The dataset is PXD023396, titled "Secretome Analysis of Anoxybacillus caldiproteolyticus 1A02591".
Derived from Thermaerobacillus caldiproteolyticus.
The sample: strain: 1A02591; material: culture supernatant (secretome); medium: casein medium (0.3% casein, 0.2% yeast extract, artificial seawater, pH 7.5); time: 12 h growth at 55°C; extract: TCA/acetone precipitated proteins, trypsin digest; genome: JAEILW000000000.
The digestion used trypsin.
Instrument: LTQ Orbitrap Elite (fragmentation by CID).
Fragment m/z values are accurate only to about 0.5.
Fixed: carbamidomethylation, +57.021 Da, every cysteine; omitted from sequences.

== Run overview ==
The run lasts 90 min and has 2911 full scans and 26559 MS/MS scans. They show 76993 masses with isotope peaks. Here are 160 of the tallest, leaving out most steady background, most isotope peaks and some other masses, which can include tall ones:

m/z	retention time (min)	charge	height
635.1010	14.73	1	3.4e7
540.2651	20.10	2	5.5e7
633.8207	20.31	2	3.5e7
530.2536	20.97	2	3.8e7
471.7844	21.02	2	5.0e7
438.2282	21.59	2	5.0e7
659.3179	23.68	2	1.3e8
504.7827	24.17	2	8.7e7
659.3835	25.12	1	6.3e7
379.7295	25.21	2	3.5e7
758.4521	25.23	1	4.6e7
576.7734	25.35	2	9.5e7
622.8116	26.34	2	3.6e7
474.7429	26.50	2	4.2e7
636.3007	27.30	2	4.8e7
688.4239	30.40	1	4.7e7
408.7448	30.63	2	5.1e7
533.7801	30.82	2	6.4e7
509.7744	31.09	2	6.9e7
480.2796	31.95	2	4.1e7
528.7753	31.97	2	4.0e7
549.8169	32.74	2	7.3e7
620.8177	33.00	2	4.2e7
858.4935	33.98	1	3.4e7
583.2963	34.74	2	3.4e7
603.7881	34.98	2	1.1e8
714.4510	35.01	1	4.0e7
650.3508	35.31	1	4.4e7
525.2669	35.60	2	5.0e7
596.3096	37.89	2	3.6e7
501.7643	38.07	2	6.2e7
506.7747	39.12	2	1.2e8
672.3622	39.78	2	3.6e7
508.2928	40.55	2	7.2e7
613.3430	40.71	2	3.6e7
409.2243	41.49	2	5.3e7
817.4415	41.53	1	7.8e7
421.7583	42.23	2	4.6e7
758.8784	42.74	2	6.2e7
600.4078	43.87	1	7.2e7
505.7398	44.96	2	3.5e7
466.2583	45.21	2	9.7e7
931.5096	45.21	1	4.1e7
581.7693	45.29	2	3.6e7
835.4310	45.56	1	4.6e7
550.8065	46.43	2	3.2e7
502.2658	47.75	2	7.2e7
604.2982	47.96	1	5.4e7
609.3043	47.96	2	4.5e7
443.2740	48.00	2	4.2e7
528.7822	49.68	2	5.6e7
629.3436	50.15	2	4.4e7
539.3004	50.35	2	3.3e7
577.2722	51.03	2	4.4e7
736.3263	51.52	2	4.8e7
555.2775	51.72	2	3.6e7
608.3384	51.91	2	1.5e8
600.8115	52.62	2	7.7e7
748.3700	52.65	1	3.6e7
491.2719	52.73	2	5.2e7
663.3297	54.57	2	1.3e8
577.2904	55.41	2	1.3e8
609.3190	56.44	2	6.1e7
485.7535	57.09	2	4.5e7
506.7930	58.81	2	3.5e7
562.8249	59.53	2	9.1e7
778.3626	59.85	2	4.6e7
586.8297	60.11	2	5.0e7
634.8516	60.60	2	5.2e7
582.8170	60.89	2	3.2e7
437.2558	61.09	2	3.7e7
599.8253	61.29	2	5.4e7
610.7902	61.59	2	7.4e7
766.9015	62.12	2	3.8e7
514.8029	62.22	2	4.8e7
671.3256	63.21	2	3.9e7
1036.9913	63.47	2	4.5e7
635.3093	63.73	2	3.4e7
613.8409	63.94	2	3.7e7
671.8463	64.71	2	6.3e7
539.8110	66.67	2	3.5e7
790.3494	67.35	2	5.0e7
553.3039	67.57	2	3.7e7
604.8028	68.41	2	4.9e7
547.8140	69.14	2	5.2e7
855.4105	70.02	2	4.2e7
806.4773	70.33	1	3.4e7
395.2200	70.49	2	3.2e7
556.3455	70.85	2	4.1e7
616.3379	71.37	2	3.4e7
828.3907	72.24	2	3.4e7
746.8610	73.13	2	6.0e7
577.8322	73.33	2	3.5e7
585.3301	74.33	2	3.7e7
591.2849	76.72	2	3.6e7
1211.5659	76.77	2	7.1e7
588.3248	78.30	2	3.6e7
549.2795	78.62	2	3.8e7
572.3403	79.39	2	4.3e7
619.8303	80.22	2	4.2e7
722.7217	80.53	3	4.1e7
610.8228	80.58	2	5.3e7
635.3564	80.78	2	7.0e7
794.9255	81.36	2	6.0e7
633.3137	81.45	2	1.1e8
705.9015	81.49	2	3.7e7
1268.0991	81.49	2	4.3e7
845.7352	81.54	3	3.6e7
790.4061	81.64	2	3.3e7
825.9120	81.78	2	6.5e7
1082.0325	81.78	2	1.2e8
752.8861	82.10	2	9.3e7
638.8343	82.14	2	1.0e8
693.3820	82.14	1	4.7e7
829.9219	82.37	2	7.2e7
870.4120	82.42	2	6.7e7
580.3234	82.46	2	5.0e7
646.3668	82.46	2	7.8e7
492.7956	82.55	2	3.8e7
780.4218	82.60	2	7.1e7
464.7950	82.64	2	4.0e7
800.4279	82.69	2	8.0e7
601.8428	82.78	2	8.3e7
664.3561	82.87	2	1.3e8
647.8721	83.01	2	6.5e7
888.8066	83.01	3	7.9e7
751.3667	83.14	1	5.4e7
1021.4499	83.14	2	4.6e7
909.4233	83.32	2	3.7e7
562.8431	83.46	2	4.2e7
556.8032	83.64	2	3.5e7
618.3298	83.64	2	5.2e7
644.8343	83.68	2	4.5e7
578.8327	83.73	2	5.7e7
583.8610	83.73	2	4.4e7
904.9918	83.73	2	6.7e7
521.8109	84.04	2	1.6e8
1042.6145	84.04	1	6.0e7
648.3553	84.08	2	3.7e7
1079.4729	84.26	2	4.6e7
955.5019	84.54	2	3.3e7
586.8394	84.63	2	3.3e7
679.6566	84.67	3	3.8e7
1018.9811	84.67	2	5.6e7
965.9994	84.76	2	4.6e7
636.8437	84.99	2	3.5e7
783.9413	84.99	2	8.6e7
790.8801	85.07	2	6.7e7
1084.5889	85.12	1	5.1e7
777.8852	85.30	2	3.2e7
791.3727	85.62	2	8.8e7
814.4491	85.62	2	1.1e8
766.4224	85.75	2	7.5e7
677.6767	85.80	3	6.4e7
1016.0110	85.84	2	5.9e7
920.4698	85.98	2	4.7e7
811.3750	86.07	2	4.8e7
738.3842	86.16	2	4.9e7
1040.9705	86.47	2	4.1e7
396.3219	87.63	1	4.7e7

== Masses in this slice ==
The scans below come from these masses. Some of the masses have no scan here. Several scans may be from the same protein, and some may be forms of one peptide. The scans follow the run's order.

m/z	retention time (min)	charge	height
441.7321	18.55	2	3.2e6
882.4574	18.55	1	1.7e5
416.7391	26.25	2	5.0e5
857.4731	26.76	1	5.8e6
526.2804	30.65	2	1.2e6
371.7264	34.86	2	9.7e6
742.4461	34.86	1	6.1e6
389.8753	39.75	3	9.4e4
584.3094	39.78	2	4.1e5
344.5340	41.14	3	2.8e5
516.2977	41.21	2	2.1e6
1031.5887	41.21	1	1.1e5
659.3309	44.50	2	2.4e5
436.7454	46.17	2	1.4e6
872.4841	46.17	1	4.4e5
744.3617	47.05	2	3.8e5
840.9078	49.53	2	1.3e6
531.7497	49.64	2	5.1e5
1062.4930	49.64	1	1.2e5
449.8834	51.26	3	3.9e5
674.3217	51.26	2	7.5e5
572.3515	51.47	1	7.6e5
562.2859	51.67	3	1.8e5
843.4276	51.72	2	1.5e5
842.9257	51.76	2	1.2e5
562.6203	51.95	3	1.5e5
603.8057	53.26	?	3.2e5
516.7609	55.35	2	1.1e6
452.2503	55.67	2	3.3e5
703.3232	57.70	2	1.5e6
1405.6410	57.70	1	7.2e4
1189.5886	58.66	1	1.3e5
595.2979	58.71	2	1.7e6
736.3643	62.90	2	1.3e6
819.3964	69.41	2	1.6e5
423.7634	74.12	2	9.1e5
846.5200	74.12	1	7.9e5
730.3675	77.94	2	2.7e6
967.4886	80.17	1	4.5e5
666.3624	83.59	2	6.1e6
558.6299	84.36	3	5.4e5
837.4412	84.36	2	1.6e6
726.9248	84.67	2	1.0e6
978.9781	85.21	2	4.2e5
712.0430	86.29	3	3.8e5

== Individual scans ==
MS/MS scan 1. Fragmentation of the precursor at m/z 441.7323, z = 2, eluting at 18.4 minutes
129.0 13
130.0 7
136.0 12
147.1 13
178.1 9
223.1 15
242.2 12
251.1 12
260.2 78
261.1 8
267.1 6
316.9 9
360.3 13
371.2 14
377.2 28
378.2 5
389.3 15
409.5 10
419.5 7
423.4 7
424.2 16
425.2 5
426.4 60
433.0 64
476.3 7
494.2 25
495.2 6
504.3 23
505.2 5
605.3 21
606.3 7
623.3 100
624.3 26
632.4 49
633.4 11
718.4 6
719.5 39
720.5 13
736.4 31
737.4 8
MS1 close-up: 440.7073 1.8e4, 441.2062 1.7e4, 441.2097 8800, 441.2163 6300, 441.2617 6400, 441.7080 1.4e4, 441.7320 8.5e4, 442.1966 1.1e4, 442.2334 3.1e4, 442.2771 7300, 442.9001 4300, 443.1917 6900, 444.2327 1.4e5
Top hit: YSKDEIK (0.99)
Protein: Cytochrome c551 (HNR31_002575, A0A7W0BZN0, Thermaerobacillus caldiproteolyticus)
Marked peaks: 129.0 -> y1-H2O, 147.1 -> y1, 223.1 -> a2, 242.2 -> y2-H2O, 251.1 -> b2, 260.2 -> y2, 316.9 -> y5++, 371.2 -> y3-H2O, 389.3 -> y3, 433.0 -> precursor-H2O++, 476.3 -> b4-H2O, 494.2 -> b4, 495.2 -> b4 iso1, 504.3 -> y4, 505.2 -> y4 iso1, 605.3 -> b5-H2O, 623.3 -> b5, 624.3 -> b5 iso1, 632.4 -> y5, 633.4 -> y5 iso1, 718.4 -> b6-H2O, 719.5 -> y6, 720.5 -> y6 iso1, 736.4 -> b6, 737.4 -> b6 iso1

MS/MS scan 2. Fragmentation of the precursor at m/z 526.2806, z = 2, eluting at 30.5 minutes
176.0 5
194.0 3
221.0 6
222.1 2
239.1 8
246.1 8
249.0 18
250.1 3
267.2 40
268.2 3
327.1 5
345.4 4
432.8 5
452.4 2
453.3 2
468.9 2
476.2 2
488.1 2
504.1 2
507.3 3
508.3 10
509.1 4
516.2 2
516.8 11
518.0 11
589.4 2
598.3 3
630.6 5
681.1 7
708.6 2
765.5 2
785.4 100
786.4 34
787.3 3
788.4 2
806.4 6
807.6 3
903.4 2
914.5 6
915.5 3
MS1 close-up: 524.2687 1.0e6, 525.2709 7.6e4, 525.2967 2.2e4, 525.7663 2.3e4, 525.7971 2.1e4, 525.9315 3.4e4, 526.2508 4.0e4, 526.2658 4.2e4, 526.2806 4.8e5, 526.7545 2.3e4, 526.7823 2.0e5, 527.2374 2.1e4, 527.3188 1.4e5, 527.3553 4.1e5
Top hit: HEPVTLEAR (0.99)
Protein: DNA ligase (ligA, A0A7W0C0I8, Thermaerobacillus caldiproteolyticus)
Marked peaks: 239.1 -> a2, 246.1 -> y2, 249.0 -> b2-H2O, 267.2 -> b2, 516.8 -> precursor-H2O++, 589.4 -> y5, 785.4 -> y7, 786.4 -> y7 iso1, 788.4 -> b7-H2O, 806.4 -> b7, 914.5 -> y8, 915.5 -> y8 iso1

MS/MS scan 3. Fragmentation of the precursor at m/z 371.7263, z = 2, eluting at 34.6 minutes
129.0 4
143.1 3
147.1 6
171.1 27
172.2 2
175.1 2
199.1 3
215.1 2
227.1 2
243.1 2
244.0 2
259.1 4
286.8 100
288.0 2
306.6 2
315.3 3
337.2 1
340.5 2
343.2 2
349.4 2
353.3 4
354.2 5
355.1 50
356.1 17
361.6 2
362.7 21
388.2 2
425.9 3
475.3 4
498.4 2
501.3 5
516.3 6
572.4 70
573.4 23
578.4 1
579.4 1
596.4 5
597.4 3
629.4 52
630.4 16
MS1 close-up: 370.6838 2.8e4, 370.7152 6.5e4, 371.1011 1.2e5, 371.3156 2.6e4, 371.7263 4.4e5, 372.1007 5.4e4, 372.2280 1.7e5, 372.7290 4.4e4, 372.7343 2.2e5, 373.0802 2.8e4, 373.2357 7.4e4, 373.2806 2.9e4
Top hit: IGPSLQK (0.99)
Protein: Cytochrome c551 (HNR31_002575, A0A7W0BZN0, Thermaerobacillus caldiproteolyticus)
Marked peaks: 129.0 -> y1-H2O, 143.1 -> a2, 147.1 -> y1, 171.1 -> b2, 286.8 -> y5++, 315.3 -> y6++, 355.1 -> b4, 356.1 -> b4 iso1, 362.7 -> precursor-H2O++, 388.2 -> y3, 475.3 -> y4, 572.4 -> y5, 573.4 -> y5 iso1, 596.4 -> b6, 597.4 -> b6 iso1, 629.4 -> y6, 630.4 -> y6 iso1

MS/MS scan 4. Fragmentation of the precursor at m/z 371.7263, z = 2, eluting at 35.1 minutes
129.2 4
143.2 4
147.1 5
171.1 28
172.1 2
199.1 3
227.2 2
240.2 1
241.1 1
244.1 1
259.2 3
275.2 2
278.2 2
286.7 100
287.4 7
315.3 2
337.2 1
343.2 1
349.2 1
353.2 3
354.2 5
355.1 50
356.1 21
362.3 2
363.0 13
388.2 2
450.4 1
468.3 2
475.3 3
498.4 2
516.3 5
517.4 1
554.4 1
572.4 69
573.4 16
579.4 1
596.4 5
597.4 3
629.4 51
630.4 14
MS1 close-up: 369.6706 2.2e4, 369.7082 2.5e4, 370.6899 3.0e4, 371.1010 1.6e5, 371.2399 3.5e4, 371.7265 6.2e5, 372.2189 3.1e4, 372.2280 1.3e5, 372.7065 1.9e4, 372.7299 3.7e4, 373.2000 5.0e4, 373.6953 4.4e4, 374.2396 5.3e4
The same precursor as scan 3. Recurring here: scan 3's b6, y1, y3, y4, y5, y5++, y6 and y6++.
Top hit: IGPSLQK (0.99)
Protein: Cytochrome c551 (HNR31_002575, A0A7W0BZN0, Thermaerobacillus caldiproteolyticus)
Marked peaks: 143.2 -> a2, 147.1 -> y1, 171.1 -> b2, 286.7 -> y5++, 315.3 -> y6++, 355.1 -> b4, 363.0 -> precursor-H2O++, 388.2 -> y3, 468.3 -> b5, 475.3 -> y4, 572.4 -> y5, 573.4 -> y5 iso1, 596.4 -> b6, 597.4 -> b6 iso1, 629.4 -> y6, 630.4 -> y6 iso1

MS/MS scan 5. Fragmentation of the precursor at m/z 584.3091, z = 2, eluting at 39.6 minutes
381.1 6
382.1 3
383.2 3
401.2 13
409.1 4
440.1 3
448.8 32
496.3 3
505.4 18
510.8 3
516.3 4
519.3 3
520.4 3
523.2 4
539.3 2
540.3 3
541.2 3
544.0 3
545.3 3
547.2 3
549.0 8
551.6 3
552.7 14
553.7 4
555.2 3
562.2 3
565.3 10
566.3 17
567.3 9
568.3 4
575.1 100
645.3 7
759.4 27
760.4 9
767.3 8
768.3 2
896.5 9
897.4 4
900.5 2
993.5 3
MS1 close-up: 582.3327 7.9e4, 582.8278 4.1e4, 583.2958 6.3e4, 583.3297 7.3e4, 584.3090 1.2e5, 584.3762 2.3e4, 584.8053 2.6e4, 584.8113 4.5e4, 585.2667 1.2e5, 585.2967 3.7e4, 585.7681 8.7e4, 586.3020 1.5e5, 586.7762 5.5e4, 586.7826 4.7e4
Top hit: ASLHNEDLIR (0.99)
Protein: DNA ligase (ligA, A0A7W0C0I8, Thermaerobacillus caldiproteolyticus)
Marked peaks: 381.1 -> a4, 383.2 -> y3-H2O, 401.2 -> y3, 409.1 -> b4, 448.8 -> y7++, 505.4 -> y8++, 516.3 -> y4, 523.2 -> b5, 549.0 -> y9++, 575.1 -> precursor-H2O++, 645.3 -> y5, 759.4 -> y6, 760.4 -> y6 iso1, 767.3 -> b7, 768.3 -> b7 iso1, 896.5 -> y7, 897.4 -> y7 iso1, 993.5 -> b9

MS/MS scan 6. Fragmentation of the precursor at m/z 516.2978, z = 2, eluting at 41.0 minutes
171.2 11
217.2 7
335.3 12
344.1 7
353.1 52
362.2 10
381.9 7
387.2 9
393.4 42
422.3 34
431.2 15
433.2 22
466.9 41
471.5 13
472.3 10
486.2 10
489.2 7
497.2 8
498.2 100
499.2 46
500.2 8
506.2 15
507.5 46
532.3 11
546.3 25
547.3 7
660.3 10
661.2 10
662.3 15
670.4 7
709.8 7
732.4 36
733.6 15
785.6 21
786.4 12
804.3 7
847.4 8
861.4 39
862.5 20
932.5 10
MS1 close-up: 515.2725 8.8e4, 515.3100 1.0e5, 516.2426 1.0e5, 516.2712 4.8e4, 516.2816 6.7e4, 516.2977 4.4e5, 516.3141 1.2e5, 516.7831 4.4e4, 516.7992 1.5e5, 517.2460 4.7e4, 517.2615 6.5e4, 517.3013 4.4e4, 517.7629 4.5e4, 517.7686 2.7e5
Top hit: VAEWLASKK (0.99)
Protein: Cytochrome c551 (HNR31_002575, A0A7W0BZN0, Thermaerobacillus caldiproteolyticus)
Marked peaks: 171.2 -> b2, 217.2 -> y4++, 344.1 -> y3-H2O, 362.2 -> y3, 422.3 -> y7-H2O++, 431.2 -> y7++, 433.2 -> y4, 466.9 -> y8++, 486.2 -> b4, 507.5 -> precursor-H2O++, 546.3 -> y5, 547.3 -> y5 iso1, 670.4 -> b6, 732.4 -> y6, 861.4 -> y7, 862.5 -> y7 iso1, 932.5 -> y8

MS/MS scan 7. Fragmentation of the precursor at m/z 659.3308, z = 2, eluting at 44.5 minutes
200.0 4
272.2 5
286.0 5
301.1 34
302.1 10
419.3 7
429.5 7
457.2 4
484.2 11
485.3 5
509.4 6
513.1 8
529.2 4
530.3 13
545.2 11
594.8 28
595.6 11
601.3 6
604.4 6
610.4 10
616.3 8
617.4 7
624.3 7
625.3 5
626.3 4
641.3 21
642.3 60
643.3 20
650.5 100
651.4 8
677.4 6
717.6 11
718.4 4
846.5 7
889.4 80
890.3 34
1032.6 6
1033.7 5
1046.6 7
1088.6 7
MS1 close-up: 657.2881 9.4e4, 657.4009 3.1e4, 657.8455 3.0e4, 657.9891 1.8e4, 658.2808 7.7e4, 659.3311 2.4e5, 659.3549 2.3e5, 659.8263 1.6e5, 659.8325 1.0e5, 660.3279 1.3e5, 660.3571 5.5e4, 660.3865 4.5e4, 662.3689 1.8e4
Top hit: ERGEELFANPR (0.99)
Protein: DNA ligase (ligA, A0A7W0C0I8, Thermaerobacillus caldiproteolyticus)
Marked peaks: 272.2 -> y2, 286.0 -> b2, 301.1 -> b5++, 457.2 -> y4, 594.8 -> y10++, 601.3 -> b5, 604.4 -> y5, 650.5 -> precursor-H2O++, 717.6 -> y6, 718.4 -> y6 iso1, 846.5 -> y7, 1032.6 -> y9, 1033.7 -> y9 iso1, 1046.6 -> b9

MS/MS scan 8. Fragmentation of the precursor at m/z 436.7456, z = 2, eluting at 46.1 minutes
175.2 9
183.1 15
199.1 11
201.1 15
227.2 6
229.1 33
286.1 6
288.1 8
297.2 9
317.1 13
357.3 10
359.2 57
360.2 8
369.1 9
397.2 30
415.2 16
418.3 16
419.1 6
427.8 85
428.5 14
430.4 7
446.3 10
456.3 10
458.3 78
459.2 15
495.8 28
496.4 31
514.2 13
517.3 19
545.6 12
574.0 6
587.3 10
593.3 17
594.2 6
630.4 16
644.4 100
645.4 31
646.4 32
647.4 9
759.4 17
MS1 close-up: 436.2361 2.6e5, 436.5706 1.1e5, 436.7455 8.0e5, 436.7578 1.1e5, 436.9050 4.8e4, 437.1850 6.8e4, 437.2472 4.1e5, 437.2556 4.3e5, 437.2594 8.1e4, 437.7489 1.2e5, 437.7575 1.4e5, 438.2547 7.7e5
Top hit: LDGEVALR (0.99)
Protein: DNA ligase (ligA, A0A7W0C0I8, Thermaerobacillus caldiproteolyticus)
Marked peaks: 175.2 -> y1, 201.1 -> a2, 229.1 -> b2, 286.1 -> b3, 288.1 -> y2, 359.2 -> y3, 360.2 -> y3 iso1, 397.2 -> b4-H2O, 415.2 -> b4, 427.8 -> precursor-H2O++, 458.3 -> y4, 459.2 -> y4 iso1, 514.2 -> b5, 587.3 -> y5, 644.4 -> y6, 645.4 -> y6 iso1, 759.4 -> y7

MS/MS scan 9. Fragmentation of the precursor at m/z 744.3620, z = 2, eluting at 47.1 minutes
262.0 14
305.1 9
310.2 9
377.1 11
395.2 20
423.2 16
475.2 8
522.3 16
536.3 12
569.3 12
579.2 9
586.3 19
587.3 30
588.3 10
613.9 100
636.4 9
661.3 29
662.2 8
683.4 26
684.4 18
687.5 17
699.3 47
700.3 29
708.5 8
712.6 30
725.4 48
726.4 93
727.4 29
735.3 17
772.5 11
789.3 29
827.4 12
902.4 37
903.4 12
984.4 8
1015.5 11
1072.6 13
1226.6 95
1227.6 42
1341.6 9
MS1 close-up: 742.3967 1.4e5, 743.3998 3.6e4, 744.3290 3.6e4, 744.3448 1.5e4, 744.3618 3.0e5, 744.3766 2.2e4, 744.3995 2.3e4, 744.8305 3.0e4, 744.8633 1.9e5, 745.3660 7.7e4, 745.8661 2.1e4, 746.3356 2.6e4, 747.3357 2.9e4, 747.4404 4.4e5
Top hit: GGM(+15.99)PGGLIQGENVDK (0.99)
Protein: Cytochrome c551 (HNR31_002575, A0A7W0BZN0, Thermaerobacillus caldiproteolyticus)
Marked peaks: 262.0 -> b3 or y2, 395.2 -> y7++, 475.2 -> y4, 586.3 -> b7, 587.3 -> y5-NH3, 588.3 -> y5-NH3 iso1, 613.9 -> y12++, 661.3 -> y6, 662.2 -> y6 iso1, 687.5 -> y13++, 699.3 -> b8, 735.3 -> precursor-H2O++, 789.3 -> y7, 827.4 -> b9, 902.4 -> y8, 903.4 -> y8 iso1, 1015.5 -> y9, 1072.6 -> y10, 1226.6 -> y12, 1227.6 -> y12 iso1, 1341.6 -> b14

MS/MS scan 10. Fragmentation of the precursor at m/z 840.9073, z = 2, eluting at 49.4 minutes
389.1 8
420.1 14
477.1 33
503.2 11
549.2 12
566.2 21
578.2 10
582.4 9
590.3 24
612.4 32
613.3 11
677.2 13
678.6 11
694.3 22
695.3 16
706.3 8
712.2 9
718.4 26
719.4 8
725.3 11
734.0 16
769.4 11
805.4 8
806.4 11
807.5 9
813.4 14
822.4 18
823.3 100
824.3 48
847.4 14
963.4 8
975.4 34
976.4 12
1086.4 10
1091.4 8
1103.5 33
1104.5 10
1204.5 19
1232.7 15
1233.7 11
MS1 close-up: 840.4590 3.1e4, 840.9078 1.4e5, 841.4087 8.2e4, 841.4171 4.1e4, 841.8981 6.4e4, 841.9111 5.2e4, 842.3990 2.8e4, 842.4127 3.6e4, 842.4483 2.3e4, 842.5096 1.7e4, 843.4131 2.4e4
Top hit: VDSFEQQEQLGTTAK (0.99)
Protein: DNA ligase (ligA, A0A7W0C0I8, Thermaerobacillus caldiproteolyticus)
Marked peaks: 420.1 -> y4, 477.1 -> y5, 578.2 -> b5, 590.3 -> y6, 706.3 -> b6, 718.4 -> y7, 719.4 -> y7 iso1, 734.0 -> y13++, 847.4 -> y8, 963.4 -> b8, 975.4 -> y9, 976.4 -> y9 iso1, 1086.4 -> y10-NH3, 1091.4 -> b9, 1103.5 -> y10, 1104.5 -> y10 iso1, 1204.5 -> b10

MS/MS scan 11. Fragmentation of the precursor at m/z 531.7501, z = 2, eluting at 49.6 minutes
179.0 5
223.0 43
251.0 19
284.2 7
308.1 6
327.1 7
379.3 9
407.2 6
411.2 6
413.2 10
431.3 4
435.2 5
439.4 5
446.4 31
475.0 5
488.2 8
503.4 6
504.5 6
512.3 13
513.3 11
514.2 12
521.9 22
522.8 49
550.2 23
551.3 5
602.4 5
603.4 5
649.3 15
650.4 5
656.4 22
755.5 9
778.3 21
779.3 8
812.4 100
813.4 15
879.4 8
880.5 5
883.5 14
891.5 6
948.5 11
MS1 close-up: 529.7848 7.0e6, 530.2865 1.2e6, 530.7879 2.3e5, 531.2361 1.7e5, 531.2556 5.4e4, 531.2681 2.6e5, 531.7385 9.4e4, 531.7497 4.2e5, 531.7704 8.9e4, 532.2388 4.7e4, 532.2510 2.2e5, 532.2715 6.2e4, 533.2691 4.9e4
Top hit: SYGVNMTYK (0.90)
Protein: DNA ligase (ligA, A0A7W0C0I8, Thermaerobacillus caldiproteolyticus)
Marked peaks: 223.0 -> a2, 251.0 -> b2, 308.1 -> b3, 407.2 -> b4, 411.2 -> y3, 488.2 -> y8++, 522.8 -> precursor-H2O++, 656.4 -> y5, 755.5 -> y6, 812.4 -> y7, 813.4 -> y7 iso1

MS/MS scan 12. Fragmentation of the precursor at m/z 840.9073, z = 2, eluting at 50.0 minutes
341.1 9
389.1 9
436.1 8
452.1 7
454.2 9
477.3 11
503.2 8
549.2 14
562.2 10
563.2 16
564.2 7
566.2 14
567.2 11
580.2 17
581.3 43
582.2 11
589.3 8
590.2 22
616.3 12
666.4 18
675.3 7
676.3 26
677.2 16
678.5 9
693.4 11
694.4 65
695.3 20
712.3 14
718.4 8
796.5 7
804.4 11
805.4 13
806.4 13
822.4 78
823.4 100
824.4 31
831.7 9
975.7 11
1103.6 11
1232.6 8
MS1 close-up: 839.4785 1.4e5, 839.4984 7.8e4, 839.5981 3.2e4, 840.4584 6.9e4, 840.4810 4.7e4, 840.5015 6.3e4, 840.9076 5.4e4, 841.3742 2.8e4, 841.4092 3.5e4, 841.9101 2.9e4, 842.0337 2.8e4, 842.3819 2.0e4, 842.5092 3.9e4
Same precursor as scan 10. Shared peaks include scan 10's y5, y6, y7, y9 and y10.
Top hit: VDSFEQQEQLGTTAK (0.90)
Protein: DNA ligase (ligA, A0A7W0C0I8, Thermaerobacillus caldiproteolyticus)
Marked peaks: 477.3 -> y5, 590.2 -> y6, 718.4 -> y7, 975.7 -> y9, 1103.6 -> y10, 1232.6 -> y11

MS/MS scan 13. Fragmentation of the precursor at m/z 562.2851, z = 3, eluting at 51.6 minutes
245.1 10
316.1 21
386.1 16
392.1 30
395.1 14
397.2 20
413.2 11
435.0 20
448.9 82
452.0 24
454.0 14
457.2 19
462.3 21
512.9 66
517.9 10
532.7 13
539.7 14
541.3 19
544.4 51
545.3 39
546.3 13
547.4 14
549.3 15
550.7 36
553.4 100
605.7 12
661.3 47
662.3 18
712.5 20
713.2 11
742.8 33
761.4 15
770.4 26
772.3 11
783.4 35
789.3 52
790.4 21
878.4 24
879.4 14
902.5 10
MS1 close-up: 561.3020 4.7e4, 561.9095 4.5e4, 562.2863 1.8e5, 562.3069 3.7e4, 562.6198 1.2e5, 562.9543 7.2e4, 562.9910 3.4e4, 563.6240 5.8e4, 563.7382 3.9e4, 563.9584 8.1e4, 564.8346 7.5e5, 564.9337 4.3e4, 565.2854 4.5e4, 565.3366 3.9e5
Against scan 9, the neutral mass is about 197.12 Da heavier. Recurring here: that scan's y6, y7, y7++ and y8. Shifted by that mass: that scan's b7 to 783.4 (b9 here).
Top hit: GRGGMPGGLIQGENVDK (0.90)
Protein: Cytochrome c551 (HNR31_002575, A0A7W0BZN0, Thermaerobacillus caldiproteolyticus)
Marked peaks: 245.1 -> y2-NH3, 392.1 -> b9++, 395.1 -> y7++, 448.9 -> b10++, 452.0 -> y8++, 457.2 -> y4-H2O, 512.9 -> b11++, 541.3 -> b12++, 661.3 -> y6, 662.3 -> y6 iso1, 712.5 -> b15++, 772.3 -> y7-NH3, 783.4 -> b9, 789.3 -> y7, 790.4 -> y7 iso1, 902.5 -> y8

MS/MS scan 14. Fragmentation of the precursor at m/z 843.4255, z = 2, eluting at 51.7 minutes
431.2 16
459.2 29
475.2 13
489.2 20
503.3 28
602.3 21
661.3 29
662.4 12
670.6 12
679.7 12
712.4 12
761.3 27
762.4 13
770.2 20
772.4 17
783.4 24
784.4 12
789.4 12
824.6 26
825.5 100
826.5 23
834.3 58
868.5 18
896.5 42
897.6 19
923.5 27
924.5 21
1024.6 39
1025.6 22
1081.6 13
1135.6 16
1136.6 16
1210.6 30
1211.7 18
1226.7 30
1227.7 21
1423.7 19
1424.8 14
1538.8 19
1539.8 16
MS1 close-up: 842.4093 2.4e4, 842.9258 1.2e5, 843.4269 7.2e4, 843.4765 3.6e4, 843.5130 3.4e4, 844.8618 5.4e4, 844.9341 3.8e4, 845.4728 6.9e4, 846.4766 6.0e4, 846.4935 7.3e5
Top hit: GRGGMPGGLIQGENVDK as its M+1 isotope (0.99)
Protein: Cytochrome c551 (HNR31_002575, A0A7W0BZN0, Thermaerobacillus caldiproteolyticus)
Marked peaks: 431.2 -> a5, 459.2 -> b5, 475.2 -> y4, 661.3 -> y6, 662.4 -> y6 iso1, 712.4 -> b15++, 772.4 -> y7-NH3, 783.4 -> b9, 784.4 -> b9 iso1, 789.4 -> y7, 834.3 -> precursor-H2O++, 896.5 -> b10, 897.6 -> b10 iso1, 1024.6 -> b11, 1025.6 -> b11 iso1, 1081.6 -> b12, 1210.6 -> b13, 1211.7 -> b13 iso1, 1226.7 -> y12, 1227.7 -> y12 iso1, 1423.7 -> b15, 1424.8 -> b15 iso1, 1538.8 -> b16, 1539.8 -> b16 iso1

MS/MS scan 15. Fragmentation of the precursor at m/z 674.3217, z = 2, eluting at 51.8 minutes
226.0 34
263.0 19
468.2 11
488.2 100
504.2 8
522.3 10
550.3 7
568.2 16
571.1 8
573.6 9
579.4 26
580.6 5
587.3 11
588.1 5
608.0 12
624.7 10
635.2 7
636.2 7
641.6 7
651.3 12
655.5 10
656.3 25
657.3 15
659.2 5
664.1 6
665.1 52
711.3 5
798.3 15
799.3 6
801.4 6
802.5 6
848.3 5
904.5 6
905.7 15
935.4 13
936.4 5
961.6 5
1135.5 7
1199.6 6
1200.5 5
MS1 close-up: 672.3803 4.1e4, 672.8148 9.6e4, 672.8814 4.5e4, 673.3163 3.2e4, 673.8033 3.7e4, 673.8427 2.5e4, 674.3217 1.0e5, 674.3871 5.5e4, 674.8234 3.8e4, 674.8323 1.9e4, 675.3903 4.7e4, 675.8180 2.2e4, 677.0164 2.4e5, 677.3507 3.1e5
Top hit: VLAEHFETMDR (0.98)
Protein: DNA ligase (ligA, A0A7W0C0I8, Thermaerobacillus caldiproteolyticus)
Marked peaks: 468.2 -> y7++, 504.2 -> y4-H2O, 522.3 -> y4, 550.3 -> b5, 568.2 -> y9++, 587.3 -> b10++, 624.7 -> y10++, 651.3 -> y5, 665.1 -> precursor-H2O++, 798.3 -> y6, 799.3 -> y6 iso1, 935.4 -> y7, 936.4 -> y7 iso1, 1135.5 -> y9

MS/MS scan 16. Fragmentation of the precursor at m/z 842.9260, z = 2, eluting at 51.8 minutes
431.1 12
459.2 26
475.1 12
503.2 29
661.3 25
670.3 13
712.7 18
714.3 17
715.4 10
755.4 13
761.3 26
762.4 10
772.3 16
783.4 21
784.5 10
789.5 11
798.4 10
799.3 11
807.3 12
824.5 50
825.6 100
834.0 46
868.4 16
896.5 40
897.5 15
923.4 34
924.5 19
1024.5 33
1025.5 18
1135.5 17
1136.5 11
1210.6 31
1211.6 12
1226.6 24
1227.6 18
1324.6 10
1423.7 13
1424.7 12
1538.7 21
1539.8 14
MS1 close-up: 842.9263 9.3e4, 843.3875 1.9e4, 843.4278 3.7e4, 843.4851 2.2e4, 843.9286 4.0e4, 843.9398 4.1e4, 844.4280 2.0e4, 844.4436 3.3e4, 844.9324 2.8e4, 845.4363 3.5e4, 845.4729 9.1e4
The same neutral mass as scan 13, in a different charge state and at about the same time. Shared peaks include scan 13's b9, y6 and y7.
Top hit: GRGGMPGGLIQGENVDK (0.99)
Protein: Cytochrome c551 (HNR31_002575, A0A7W0BZN0, Thermaerobacillus caldiproteolyticus)
Marked peaks: 431.1 -> a5, 459.2 -> b5, 475.1 -> y4, 661.3 -> y6, 670.3 -> b8, 755.4 -> a9, 772.3 -> y7-NH3, 783.4 -> b9, 784.5 -> b9 iso1, 789.5 -> y7, 834.0 -> precursor-H2O++, 868.4 -> a10, 896.5 -> b10, 897.5 -> b10 iso1, 1024.5 -> b11, 1025.5 -> b11 iso1, 1210.6 -> b13, 1211.6 -> b13 iso1, 1226.6 -> y12, 1227.6 -> y12 iso1, 1324.6 -> b14, 1423.7 -> b15, 1424.7 -> b15 iso1, 1538.7 -> b16, 1539.8 -> b16 iso1

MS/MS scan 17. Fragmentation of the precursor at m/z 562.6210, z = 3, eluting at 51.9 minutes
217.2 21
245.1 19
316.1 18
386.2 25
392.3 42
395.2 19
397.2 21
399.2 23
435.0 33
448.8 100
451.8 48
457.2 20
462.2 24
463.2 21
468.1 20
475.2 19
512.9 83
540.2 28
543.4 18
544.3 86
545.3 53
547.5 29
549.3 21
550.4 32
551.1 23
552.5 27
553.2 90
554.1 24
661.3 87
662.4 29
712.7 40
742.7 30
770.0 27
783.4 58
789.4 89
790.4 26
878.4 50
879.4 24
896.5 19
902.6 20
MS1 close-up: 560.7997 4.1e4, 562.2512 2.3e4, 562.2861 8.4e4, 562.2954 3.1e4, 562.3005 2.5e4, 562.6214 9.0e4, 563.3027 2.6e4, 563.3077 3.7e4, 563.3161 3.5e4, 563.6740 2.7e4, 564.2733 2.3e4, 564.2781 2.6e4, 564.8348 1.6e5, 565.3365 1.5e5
Top hit: GRGGMPGGLIQGENVDK as its M+1 isotope (0.90)
Protein: Cytochrome c551 (HNR31_002575, A0A7W0BZN0, Thermaerobacillus caldiproteolyticus)
Marked peaks: 245.1 -> y2-NH3, 392.3 -> b9++, 395.2 -> y7++, 448.8 -> b10++, 451.8 -> y8++, 457.2 -> y4-H2O, 475.2 -> y4, 512.9 -> b11++, 543.4 -> y16+++, 661.3 -> y6, 662.4 -> y6 iso1, 712.7 -> b15++, 770.0 -> b16++, 783.4 -> b9, 789.4 -> y7, 790.4 -> y7 iso1, 896.5 -> b10, 902.6 -> y8

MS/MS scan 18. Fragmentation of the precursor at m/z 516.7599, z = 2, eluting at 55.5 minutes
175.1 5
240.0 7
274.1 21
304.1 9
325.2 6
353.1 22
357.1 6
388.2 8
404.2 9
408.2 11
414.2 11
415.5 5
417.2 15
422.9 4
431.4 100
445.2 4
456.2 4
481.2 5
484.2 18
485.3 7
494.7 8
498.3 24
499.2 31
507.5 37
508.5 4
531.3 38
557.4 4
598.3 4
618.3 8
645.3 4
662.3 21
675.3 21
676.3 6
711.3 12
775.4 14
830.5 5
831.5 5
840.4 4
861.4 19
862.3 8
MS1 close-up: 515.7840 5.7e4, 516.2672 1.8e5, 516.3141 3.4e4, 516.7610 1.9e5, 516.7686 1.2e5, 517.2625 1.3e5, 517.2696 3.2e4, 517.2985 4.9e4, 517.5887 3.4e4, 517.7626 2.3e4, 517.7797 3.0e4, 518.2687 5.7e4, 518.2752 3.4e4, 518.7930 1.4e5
Top hit: EQLMNLER (0.99)
Protein: DNA ligase (ligA, A0A7W0C0I8, Thermaerobacillus caldiproteolyticus)
Marked peaks: 175.1 -> y1, 240.0 -> b2-H2O, 304.1 -> y2, 353.1 -> b3-H2O, 388.2 -> y6++, 417.2 -> y3, 484.2 -> b4-H2O, 507.5 -> precursor-H2O++, 531.3 -> y4, 598.3 -> b5-H2O, 645.3 -> y5-NH3, 662.3 -> y5, 711.3 -> b6-H2O, 775.4 -> y6, 840.4 -> b7-H2O

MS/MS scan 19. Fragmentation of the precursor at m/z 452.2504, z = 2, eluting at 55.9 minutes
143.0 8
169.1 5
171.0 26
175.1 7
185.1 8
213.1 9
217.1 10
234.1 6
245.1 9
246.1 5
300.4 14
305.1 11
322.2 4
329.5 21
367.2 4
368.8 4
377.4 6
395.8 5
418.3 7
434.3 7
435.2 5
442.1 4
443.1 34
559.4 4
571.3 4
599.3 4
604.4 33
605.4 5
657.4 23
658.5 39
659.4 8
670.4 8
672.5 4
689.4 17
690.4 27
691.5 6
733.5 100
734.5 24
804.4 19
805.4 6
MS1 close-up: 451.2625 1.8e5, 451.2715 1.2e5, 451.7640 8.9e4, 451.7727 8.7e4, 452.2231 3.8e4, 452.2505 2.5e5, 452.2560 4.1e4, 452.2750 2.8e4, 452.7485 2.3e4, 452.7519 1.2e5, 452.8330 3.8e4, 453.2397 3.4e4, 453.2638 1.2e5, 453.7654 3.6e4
Against scan 6, this peptide measures about 128.09 Da lighter. Shared peaks include scan 6's b2 and b6. Shifted by that mass: that scan's y3 to 234.1 (y2 here), y4 to 305.1 (y3 here), y5 to 418.3 (y4 here), y6 to 604.4 (y5 here), y7 to 733.5 (y6 here).
Top hit: VAEWLASK (0.99)
Protein: Cytochrome c551 (HNR31_002575, A0A7W0BZN0, Thermaerobacillus caldiproteolyticus)
Marked peaks: 143.0 -> a2, 171.0 -> b2, 217.1 -> y2-NH3, 234.1 -> y2, 305.1 -> y3, 367.2 -> y6++, 418.3 -> y4, 443.1 -> precursor-H2O++, 571.3 -> a5, 599.3 -> b5, 604.4 -> y5, 605.4 -> y5 iso1, 670.4 -> b6, 733.5 -> y6, 734.5 -> y6 iso1, 804.4 -> y7, 805.4 -> y7 iso1

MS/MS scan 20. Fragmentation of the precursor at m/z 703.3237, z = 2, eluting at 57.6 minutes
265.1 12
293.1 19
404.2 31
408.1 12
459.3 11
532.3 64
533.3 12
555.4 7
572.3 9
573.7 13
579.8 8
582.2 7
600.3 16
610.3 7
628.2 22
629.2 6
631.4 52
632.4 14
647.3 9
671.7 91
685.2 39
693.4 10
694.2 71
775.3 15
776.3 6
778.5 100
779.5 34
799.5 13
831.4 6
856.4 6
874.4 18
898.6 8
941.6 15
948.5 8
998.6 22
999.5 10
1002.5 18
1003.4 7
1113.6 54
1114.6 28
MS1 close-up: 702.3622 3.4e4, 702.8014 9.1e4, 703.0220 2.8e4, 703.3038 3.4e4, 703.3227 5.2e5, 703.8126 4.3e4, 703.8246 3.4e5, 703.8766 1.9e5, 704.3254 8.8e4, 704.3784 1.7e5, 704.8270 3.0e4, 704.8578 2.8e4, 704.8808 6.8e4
Top hit: YEDGYFVQGATR (0.99)
Protein: DNA ligase (ligA, A0A7W0C0I8, Thermaerobacillus caldiproteolyticus)
Marked peaks: 265.1 -> a2, 293.1 -> b2, 404.2 -> y4, 408.1 -> b3, 532.3 -> y5, 533.3 -> y5 iso1, 600.3 -> a5, 610.3 -> b5-H2O, 628.2 -> b5, 629.2 -> b5 iso1, 631.4 -> y6, 632.4 -> y6 iso1, 694.2 -> precursor-H2O++, 775.3 -> b6, 776.3 -> b6 iso1, 778.5 -> y7, 779.5 -> y7 iso1, 856.4 -> b7-H2O, 874.4 -> b7, 941.6 -> y8, 998.6 -> y9, 999.5 -> y9 iso1, 1002.5 -> b8, 1003.4 -> b8 iso1, 1113.6 -> y10, 1114.6 -> y10 iso1

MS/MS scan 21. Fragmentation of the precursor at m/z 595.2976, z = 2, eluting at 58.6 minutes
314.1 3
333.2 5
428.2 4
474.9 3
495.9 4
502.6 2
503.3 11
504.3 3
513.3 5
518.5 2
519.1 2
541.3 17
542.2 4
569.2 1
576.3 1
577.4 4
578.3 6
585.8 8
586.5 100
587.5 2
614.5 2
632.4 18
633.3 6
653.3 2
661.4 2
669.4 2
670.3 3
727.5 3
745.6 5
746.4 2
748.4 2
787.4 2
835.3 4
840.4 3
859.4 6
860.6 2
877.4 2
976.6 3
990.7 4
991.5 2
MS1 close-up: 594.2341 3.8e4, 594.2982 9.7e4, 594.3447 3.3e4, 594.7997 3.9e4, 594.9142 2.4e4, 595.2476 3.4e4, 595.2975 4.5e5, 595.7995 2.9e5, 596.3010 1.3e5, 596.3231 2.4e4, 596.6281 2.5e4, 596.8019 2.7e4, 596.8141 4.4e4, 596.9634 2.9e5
Top hit: QAMNIEGLGEK (0.99)
Protein: DNA ligase (ligA, A0A7W0C0I8, Thermaerobacillus caldiproteolyticus)
Marked peaks: 314.1 -> b3-NH3, 333.2 -> y3, 495.9 -> y9++, 503.3 -> y5, 504.3 -> y5 iso1, 541.3 -> b5-NH3, 542.2 -> b5-NH3 iso1, 586.5 -> precursor-H2O++, 632.4 -> y6, 633.3 -> y6 iso1, 670.3 -> b6-NH3, 745.6 -> y7, 746.4 -> y7 iso1, 840.4 -> b8-NH3, 859.4 -> y8, 860.6 -> y8 iso1, 990.7 -> y9

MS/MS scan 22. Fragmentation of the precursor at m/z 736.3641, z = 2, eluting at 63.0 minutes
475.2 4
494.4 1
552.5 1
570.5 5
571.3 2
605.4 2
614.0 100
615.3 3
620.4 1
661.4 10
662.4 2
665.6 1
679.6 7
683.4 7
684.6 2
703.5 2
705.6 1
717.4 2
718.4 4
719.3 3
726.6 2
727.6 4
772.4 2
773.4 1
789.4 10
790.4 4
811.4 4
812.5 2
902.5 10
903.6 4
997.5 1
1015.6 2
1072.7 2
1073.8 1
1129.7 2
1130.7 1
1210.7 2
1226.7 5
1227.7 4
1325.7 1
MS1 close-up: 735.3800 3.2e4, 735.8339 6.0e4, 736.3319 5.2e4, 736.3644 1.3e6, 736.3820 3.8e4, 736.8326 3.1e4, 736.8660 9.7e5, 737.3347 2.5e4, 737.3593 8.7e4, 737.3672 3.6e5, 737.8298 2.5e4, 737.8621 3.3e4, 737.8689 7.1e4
Relative to scan 9, the neutral mass is about 16.00 Da lighter. Shared peaks include scan 9's y4, y6, y7, y8, y10, y12 and y12++. Moved by the same mass, divided by the ion's charge: that scan's b7 to 570.5, b8 to 683.4, b9 to 811.4, b14 to 1325.7, y13++ to 679.6.
Top hit: GGMPGGLIQGENVDK (0.99)
Protein: Cytochrome c551 (HNR31_002575, A0A7W0BZN0, Thermaerobacillus caldiproteolyticus)
Marked peaks: 475.2 -> y4, 570.5 -> b7, 614.0 -> y12++, 661.4 -> y6, 662.4 -> y6 iso1, 679.6 -> y13++, 683.4 -> b8, 684.6 -> b8 iso1, 727.6 -> precursor-H2O++, 789.4 -> y7, 790.4 -> y7 iso1, 811.4 -> b9, 812.5 -> b9 iso1, 902.5 -> y8, 903.6 -> y8 iso1, 1072.7 -> y10, 1073.8 -> y10 iso1, 1129.7 -> y11, 1130.7 -> y11 iso1, 1226.7 -> y12, 1227.7 -> y12 iso1, 1325.7 -> b14

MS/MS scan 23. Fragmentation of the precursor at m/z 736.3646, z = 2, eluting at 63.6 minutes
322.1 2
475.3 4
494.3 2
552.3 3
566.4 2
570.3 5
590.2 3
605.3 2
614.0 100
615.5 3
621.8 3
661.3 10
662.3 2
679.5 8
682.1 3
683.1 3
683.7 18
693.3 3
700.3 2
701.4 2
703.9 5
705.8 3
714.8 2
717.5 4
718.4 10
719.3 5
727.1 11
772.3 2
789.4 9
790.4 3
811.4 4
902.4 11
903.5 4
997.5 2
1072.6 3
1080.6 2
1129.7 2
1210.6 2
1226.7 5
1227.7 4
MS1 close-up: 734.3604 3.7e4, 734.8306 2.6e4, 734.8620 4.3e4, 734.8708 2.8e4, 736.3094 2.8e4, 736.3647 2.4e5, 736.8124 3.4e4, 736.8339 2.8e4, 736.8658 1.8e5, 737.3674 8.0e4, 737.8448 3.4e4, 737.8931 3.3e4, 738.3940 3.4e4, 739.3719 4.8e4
Same precursor as scan 22. Recurring here: scan 22's y6, y7, y8, y10, y11, y12, y12++ and y13++.
Top hit: GGMPGGLIQGENVDK (0.99)
Protein: Cytochrome c551 (HNR31_002575, A0A7W0BZN0, Thermaerobacillus caldiproteolyticus)
Marked peaks: 475.3 -> y4, 552.3 -> b7-H2O, 570.3 -> b7, 614.0 -> y12++, 661.3 -> y6, 662.3 -> y6 iso1, 679.5 -> y13++, 727.1 -> precursor-H2O++, 772.3 -> y7-NH3, 789.4 -> y7, 790.4 -> y7 iso1, 811.4 -> b9, 902.4 -> y8, 903.5 -> y8 iso1, 1072.6 -> y10, 1129.7 -> y11, 1210.6 -> b13, 1226.7 -> y12, 1227.7 -> y12 iso1

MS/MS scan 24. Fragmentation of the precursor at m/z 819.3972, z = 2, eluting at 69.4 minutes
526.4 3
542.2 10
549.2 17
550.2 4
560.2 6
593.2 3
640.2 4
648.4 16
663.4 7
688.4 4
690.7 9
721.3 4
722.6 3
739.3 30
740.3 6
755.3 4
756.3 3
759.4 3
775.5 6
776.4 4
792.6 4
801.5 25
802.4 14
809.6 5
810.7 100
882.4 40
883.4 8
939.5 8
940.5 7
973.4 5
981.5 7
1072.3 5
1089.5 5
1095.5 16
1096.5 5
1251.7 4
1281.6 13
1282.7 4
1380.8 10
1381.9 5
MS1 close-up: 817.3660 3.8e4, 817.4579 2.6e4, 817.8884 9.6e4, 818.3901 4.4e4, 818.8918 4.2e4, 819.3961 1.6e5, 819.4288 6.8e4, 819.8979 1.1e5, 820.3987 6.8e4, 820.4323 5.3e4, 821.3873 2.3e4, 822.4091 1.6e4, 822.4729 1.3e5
Top hit: QEVGENVAYVCELK (0.99)
Protein: DNA ligase (ligA, A0A7W0C0I8, Thermaerobacillus caldiproteolyticus)
Marked peaks: 526.4 -> b5-NH3, 549.2 -> y4, 550.2 -> y4 iso1, 640.2 -> b6-NH3, 648.4 -> y5, 690.7 -> y12++, 739.3 -> b7-NH3, 740.3 -> b7-NH3 iso1, 755.3 -> y13++, 810.7 -> precursor-H2O++, 882.4 -> y7, 883.4 -> y7 iso1, 973.4 -> b9-NH3, 981.5 -> y8, 1089.5 -> b10, 1095.5 -> y9, 1096.5 -> y9 iso1, 1281.6 -> y11, 1282.7 -> y11 iso1, 1380.8 -> y12, 1381.9 -> y12 iso1

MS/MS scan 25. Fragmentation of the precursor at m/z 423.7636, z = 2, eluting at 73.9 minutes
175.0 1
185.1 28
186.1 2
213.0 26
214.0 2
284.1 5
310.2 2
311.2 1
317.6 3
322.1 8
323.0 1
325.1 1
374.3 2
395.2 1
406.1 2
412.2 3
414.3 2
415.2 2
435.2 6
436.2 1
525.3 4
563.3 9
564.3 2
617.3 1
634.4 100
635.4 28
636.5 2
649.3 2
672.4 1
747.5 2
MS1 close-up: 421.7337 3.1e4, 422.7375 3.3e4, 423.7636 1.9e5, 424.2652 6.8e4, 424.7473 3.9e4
Top hit: VIAQLFR (0.99)
Protein: DNA ligase (ligA, A0A7W0C0I8, Thermaerobacillus caldiproteolyticus)
Marked peaks: 185.1 -> a2, 213.0 -> b2, 284.1 -> b3, 317.6 -> y5++, 322.1 -> y2, 412.2 -> b4, 435.2 -> y3, 436.2 -> y3 iso1, 525.3 -> b5, 563.3 -> y4, 564.3 -> y4 iso1, 634.4 -> y5, 635.4 -> y5 iso1, 747.5 -> y6

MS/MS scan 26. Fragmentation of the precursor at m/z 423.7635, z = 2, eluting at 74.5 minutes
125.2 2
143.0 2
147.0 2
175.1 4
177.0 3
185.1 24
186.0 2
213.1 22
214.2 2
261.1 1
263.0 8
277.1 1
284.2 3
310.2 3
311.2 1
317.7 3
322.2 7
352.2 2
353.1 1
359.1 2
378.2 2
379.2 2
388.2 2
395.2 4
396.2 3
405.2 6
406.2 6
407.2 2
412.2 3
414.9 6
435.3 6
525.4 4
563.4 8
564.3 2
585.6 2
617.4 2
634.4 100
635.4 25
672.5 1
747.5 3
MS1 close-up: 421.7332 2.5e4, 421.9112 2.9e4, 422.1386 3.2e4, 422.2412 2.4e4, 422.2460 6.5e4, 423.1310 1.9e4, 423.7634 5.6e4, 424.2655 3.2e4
Same precursor as scan 25. Shared peaks include scan 25's b4, b5, y2, y3, y4, y5, y5++ and y6.
Top hit: VIAQLFR (0.99)
Protein: DNA ligase (ligA, A0A7W0C0I8, Thermaerobacillus caldiproteolyticus)
Marked peaks: 175.1 -> y1, 185.1 -> a2, 213.1 -> b2, 284.2 -> b3, 317.7 -> y5++, 322.2 -> y2, 395.2 -> b4-NH3, 412.2 -> b4, 414.9 -> precursor-H2O++, 435.3 -> y3, 525.4 -> b5, 563.4 -> y4, 564.3 -> y4 iso1, 634.4 -> y5, 635.4 -> y5 iso1, 747.5 -> y6

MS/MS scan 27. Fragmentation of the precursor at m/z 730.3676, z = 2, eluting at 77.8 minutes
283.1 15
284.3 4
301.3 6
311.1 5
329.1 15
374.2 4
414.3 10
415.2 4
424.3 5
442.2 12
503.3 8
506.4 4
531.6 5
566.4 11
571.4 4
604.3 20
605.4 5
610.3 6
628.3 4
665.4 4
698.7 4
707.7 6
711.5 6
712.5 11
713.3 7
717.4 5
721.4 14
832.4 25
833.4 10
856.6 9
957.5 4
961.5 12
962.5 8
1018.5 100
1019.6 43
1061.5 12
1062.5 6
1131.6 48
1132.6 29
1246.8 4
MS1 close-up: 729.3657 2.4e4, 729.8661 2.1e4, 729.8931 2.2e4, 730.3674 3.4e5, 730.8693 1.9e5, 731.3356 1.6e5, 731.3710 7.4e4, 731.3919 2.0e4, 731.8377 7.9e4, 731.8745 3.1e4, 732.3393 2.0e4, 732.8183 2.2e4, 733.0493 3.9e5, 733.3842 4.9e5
Top hit: GDGVIGEDITENLK (0.99)
Protein: DNA ligase (ligA, A0A7W0C0I8, Thermaerobacillus caldiproteolyticus)
Marked peaks: 301.3 -> a4, 311.1 -> b4-H2O, 329.1 -> b4, 374.2 -> y3, 414.3 -> a5, 424.3 -> b5-H2O, 442.2 -> b5, 503.3 -> y4, 566.4 -> y10++, 604.3 -> y5, 605.4 -> y5 iso1, 610.3 -> b7-H2O, 628.3 -> b7, 717.4 -> y6, 721.4 -> precursor-H2O++, 832.4 -> y7, 833.4 -> y7 iso1, 957.5 -> b10, 961.5 -> y8, 962.5 -> y8 iso1, 1018.5 -> y9, 1019.6 -> y9 iso1, 1131.6 -> y10, 1132.6 -> y10 iso1

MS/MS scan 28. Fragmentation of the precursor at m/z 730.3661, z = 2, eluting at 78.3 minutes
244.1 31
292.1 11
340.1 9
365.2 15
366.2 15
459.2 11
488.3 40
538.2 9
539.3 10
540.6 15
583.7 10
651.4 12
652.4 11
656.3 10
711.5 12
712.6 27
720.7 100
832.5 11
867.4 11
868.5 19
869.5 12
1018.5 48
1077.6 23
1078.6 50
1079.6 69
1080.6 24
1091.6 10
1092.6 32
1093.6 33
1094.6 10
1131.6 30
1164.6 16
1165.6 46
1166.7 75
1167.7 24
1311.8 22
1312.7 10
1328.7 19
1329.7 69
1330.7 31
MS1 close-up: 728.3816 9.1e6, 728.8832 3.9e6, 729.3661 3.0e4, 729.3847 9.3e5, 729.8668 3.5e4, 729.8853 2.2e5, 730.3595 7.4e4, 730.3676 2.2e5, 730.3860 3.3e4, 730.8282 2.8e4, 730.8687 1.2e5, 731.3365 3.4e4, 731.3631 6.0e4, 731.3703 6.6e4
The same precursor as scan 27. Shared peaks include scan 27's y7, y9 and y10.
Top hit: GDGVIGEDITENLK (0.60); something else (0.40)
Protein: DNA ligase (ligA, A0A7W0C0I8, Thermaerobacillus caldiproteolyticus), if the peptide is right
Marked peaks: 832.5 -> y7, 1018.5 -> y9, 1131.6 -> y10

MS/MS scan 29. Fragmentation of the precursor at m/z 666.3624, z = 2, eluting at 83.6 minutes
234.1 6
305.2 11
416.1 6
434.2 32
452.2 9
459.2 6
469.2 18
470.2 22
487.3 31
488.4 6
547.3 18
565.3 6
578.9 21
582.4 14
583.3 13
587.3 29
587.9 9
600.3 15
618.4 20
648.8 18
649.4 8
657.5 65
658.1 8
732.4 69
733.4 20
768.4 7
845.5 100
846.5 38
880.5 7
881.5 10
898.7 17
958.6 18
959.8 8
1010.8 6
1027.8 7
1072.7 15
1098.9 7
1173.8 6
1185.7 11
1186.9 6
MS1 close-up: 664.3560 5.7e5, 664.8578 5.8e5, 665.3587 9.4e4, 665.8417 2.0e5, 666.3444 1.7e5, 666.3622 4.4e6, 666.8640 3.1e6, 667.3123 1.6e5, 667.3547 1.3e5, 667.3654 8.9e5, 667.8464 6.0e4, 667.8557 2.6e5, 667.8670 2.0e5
Top hit: SATNLLNAIEASK (0.99)
Protein: DNA ligase (ligA, A0A7W0C0I8, Thermaerobacillus caldiproteolyticus)
Marked peaks: 234.1 -> y2, 305.2 -> y3, 416.1 -> y4-H2O, 434.2 -> y4, 459.2 -> a5, 469.2 -> b5-H2O, 470.2 -> b5-NH3, 487.3 -> b5, 488.4 -> b5 iso1, 547.3 -> y5, 582.4 -> b6-H2O, 587.3 -> y11++, 600.3 -> b6, 618.4 -> y6, 657.5 -> precursor-H2O++, 732.4 -> y7, 733.4 -> y7 iso1, 768.4 -> b8-NH3, 845.5 -> y8, 846.5 -> y8 iso1, 880.5 -> b9-H2O, 881.5 -> b9-NH3, 898.7 -> b9, 958.6 -> y9, 959.8 -> y9 iso1, 1027.8 -> b10, 1072.7 -> y10, 1173.8 -> y11, 1185.7 -> b12, 1186.9 -> b12 iso1

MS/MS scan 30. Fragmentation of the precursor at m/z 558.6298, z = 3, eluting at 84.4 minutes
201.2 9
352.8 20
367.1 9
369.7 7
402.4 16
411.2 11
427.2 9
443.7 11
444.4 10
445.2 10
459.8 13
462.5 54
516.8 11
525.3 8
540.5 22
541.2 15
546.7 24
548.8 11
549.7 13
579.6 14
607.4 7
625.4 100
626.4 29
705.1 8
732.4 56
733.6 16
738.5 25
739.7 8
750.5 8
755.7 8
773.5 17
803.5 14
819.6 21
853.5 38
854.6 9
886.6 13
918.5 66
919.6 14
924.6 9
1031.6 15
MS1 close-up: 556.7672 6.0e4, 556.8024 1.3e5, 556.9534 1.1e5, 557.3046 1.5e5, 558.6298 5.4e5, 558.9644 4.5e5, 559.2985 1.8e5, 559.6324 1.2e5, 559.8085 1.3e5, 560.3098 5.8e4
Top hit: EGLVHDVADLYTLTK (0.90)
Protein: DNA ligase (ligA, A0A7W0C0I8, Thermaerobacillus caldiproteolyticus)
Marked peaks: 369.7 -> y6++, 402.4 -> b8-H2O++, 411.2 -> b8++, 427.2 -> y7++, 444.4 -> y4-H2O, 459.8 -> b9-H2O++, 462.5 -> y4, 525.3 -> b10++, 625.4 -> y5, 626.4 -> y5 iso1, 705.1 -> b13-H2O++, 732.4 -> b7-H2O, 738.5 -> y6, 739.7 -> y6 iso1, 750.5 -> b7, 755.7 -> b14-H2O++, 803.5 -> b8-H2O, 853.5 -> y7, 854.6 -> y7 iso1, 918.5 -> b9-H2O, 919.6 -> b9-H2O iso1, 924.6 -> y8, 1031.6 -> b10-H2O

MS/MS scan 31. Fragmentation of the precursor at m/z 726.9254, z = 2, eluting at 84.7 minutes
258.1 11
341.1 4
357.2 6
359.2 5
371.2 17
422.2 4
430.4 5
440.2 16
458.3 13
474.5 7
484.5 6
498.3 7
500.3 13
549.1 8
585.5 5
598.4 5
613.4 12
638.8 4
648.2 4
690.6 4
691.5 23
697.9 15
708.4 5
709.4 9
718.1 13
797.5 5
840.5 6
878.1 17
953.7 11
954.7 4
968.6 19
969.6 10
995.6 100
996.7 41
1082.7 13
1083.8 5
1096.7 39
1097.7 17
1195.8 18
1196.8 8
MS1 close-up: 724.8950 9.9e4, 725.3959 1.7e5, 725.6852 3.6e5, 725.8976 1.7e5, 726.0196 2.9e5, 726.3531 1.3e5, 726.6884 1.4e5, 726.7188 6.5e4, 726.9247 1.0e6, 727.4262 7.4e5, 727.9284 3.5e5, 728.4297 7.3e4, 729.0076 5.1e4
Top hit: TGVVTPTAILEPVR (0.99)
Protein: DNA ligase (ligA, A0A7W0C0I8, Thermaerobacillus caldiproteolyticus)
Marked peaks: 258.1 -> b3, 357.2 -> b4, 371.2 -> y3, 430.4 -> a5, 440.2 -> b5-H2O, 458.3 -> b5, 498.3 -> y9++, 500.3 -> y4, 549.1 -> y10++, 598.4 -> y11++, 613.4 -> y5, 708.4 -> y6-H2O, 709.4 -> b8-H2O, 718.1 -> precursor-H2O++, 797.5 -> y7, 840.5 -> b9, 953.7 -> b10, 954.7 -> b10 iso1, 995.6 -> y9, 996.7 -> y9 iso1, 1082.7 -> b11, 1083.8 -> b11 iso1, 1096.7 -> y10, 1097.7 -> y10 iso1, 1195.8 -> y11, 1196.8 -> y11 iso1

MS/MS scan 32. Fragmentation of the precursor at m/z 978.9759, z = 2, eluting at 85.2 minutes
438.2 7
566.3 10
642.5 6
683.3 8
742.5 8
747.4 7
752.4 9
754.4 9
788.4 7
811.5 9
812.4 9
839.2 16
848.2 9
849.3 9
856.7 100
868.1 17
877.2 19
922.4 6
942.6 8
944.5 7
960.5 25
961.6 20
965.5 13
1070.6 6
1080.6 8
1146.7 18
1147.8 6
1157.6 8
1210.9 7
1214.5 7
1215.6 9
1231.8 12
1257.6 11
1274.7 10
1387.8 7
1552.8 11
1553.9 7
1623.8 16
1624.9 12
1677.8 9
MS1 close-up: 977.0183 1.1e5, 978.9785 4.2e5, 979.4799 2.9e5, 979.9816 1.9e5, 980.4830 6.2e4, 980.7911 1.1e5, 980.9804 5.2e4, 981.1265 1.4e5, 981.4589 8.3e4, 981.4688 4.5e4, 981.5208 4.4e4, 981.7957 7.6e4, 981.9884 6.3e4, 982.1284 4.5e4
Relative to scan 23, this peptide measures about 485.22 Da heavier. The peaks in common include scan 23's b9. Moved by the same mass, divided by the ion's charge: that scan's y4 to 960.5 (y8 here), y6 to 1146.7 (y10 here), y7 to 1274.7 (y11 here), y8 to 1387.8 (y12 here), y12++ to 856.7 (y16++ here).
Top hit: GGMPGGLIQGENVDKVAEW (0.99)
Protein: Cytochrome c551 (HNR31_002575, A0A7W0BZN0, Thermaerobacillus caldiproteolyticus)
Marked peaks: 683.3 -> b8, 747.4 -> y6, 811.5 -> b9, 812.4 -> b17++, 856.7 -> y16++, 877.2 -> b18++, 922.4 -> y17++, 942.6 -> y8-H2O, 960.5 -> y8, 1146.7 -> y10, 1147.8 -> y10 iso1, 1257.6 -> y11-NH3, 1274.7 -> y11, 1387.8 -> y12, 1552.8 -> b16, 1553.9 -> b16 iso1, 1623.8 -> b17, 1624.9 -> b17 iso1

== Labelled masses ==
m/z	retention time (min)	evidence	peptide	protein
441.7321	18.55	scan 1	YSKDEIK	Cytochrome c551 (A0A7W0BZN0)
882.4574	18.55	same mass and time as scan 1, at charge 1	YSKDEIK	Cytochrome c551 (A0A7W0BZN0)
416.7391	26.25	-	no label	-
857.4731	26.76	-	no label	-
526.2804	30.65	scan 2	HEPVTLEAR	ligA
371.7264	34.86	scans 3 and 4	IGPSLQK	Cytochrome c551 (A0A7W0BZN0)
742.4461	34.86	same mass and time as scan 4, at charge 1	IGPSLQK	Cytochrome c551 (A0A7W0BZN0)
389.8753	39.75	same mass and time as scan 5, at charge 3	ASLHNEDLIR	ligA
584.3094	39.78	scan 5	ASLHNEDLIR	ligA
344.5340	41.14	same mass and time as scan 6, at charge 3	VAEWLASKK	Cytochrome c551 (A0A7W0BZN0)
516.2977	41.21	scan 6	VAEWLASKK	Cytochrome c551 (A0A7W0BZN0)
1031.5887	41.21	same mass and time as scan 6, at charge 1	VAEWLASKK	Cytochrome c551 (A0A7W0BZN0)
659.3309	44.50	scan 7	ERGEELFANPR	ligA
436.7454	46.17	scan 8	LDGEVALR	ligA
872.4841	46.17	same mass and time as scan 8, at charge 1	LDGEVALR	ligA
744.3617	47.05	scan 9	GGM(+15.99)PGGLIQGENVDK	Cytochrome c551 (A0A7W0BZN0)
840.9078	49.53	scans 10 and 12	VDSFEQQEQLGTTAK	ligA
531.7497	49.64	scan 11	SYGVNMTYK	ligA
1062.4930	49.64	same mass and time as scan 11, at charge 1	SYGVNMTYK	ligA
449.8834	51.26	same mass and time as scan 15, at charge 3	VLAEHFETMDR	ligA
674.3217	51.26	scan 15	VLAEHFETMDR	ligA
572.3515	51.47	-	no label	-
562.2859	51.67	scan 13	GRGGMPGGLIQGENVDK	Cytochrome c551 (A0A7W0BZN0)
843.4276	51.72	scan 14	GRGGMPGGLIQGENVDK as its M+1 isotope	Cytochrome c551 (A0A7W0BZN0)
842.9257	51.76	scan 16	GRGGMPGGLIQGENVDK	Cytochrome c551 (A0A7W0BZN0)
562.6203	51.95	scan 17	GRGGMPGGLIQGENVDK as its M+1 isotope	Cytochrome c551 (A0A7W0BZN0)
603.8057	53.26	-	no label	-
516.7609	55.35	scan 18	EQLMNLER	ligA
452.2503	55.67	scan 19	VAEWLASK	Cytochrome c551 (A0A7W0BZN0)
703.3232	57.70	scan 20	YEDGYFVQGATR	ligA
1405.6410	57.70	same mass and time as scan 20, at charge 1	YEDGYFVQGATR	ligA
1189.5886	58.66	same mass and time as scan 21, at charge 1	QAMNIEGLGEK	ligA
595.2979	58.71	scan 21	QAMNIEGLGEK	ligA
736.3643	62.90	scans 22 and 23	GGMPGGLIQGENVDK	Cytochrome c551 (A0A7W0BZN0)
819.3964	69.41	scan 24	QEVGENVAYVCELK	ligA
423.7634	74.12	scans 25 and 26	VIAQLFR	ligA
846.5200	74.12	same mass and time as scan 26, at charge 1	VIAQLFR	ligA
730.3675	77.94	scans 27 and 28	GDGVIGEDITENLK	ligA
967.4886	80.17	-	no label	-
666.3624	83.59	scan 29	SATNLLNAIEASK	ligA
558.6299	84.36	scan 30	EGLVHDVADLYTLTK	ligA
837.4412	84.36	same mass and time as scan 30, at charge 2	EGLVHDVADLYTLTK	ligA
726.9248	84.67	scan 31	TGVVTPTAILEPVR	ligA
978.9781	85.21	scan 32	GGMPGGLIQGENVDKVAEW	Cytochrome c551 (A0A7W0BZN0)
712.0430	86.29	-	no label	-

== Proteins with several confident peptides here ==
- Scans 1, 3, 4, 6, 9, 13, 14, 16, 17, 19, 22, 23 and 32: 7 peptides of Cytochrome c551 (HNR31_002575, A0A7W0BZN0, Thermaerobacillus caldiproteolyticus). These scans cover residues 61-67, 72-78 and 84-109 of its 109 residues.
- Scans 2, 5, 7, 8, 10, 11, 12, 15, 18, 20, 21, 24, 25, 26, 27, 29, 30 and 31: 16 peptides of DNA ligase (ligA, A0A7W0C0I8, Thermaerobacillus caldiproteolyticus). These scans cover residues 102-115, 125-150, 160-168, 187-197, 287-301, 330-343, 352-361, 414-421, 442-482, 487-499, 522-532 and 573-581 of its 668 residues. Scan 28 may belong here too.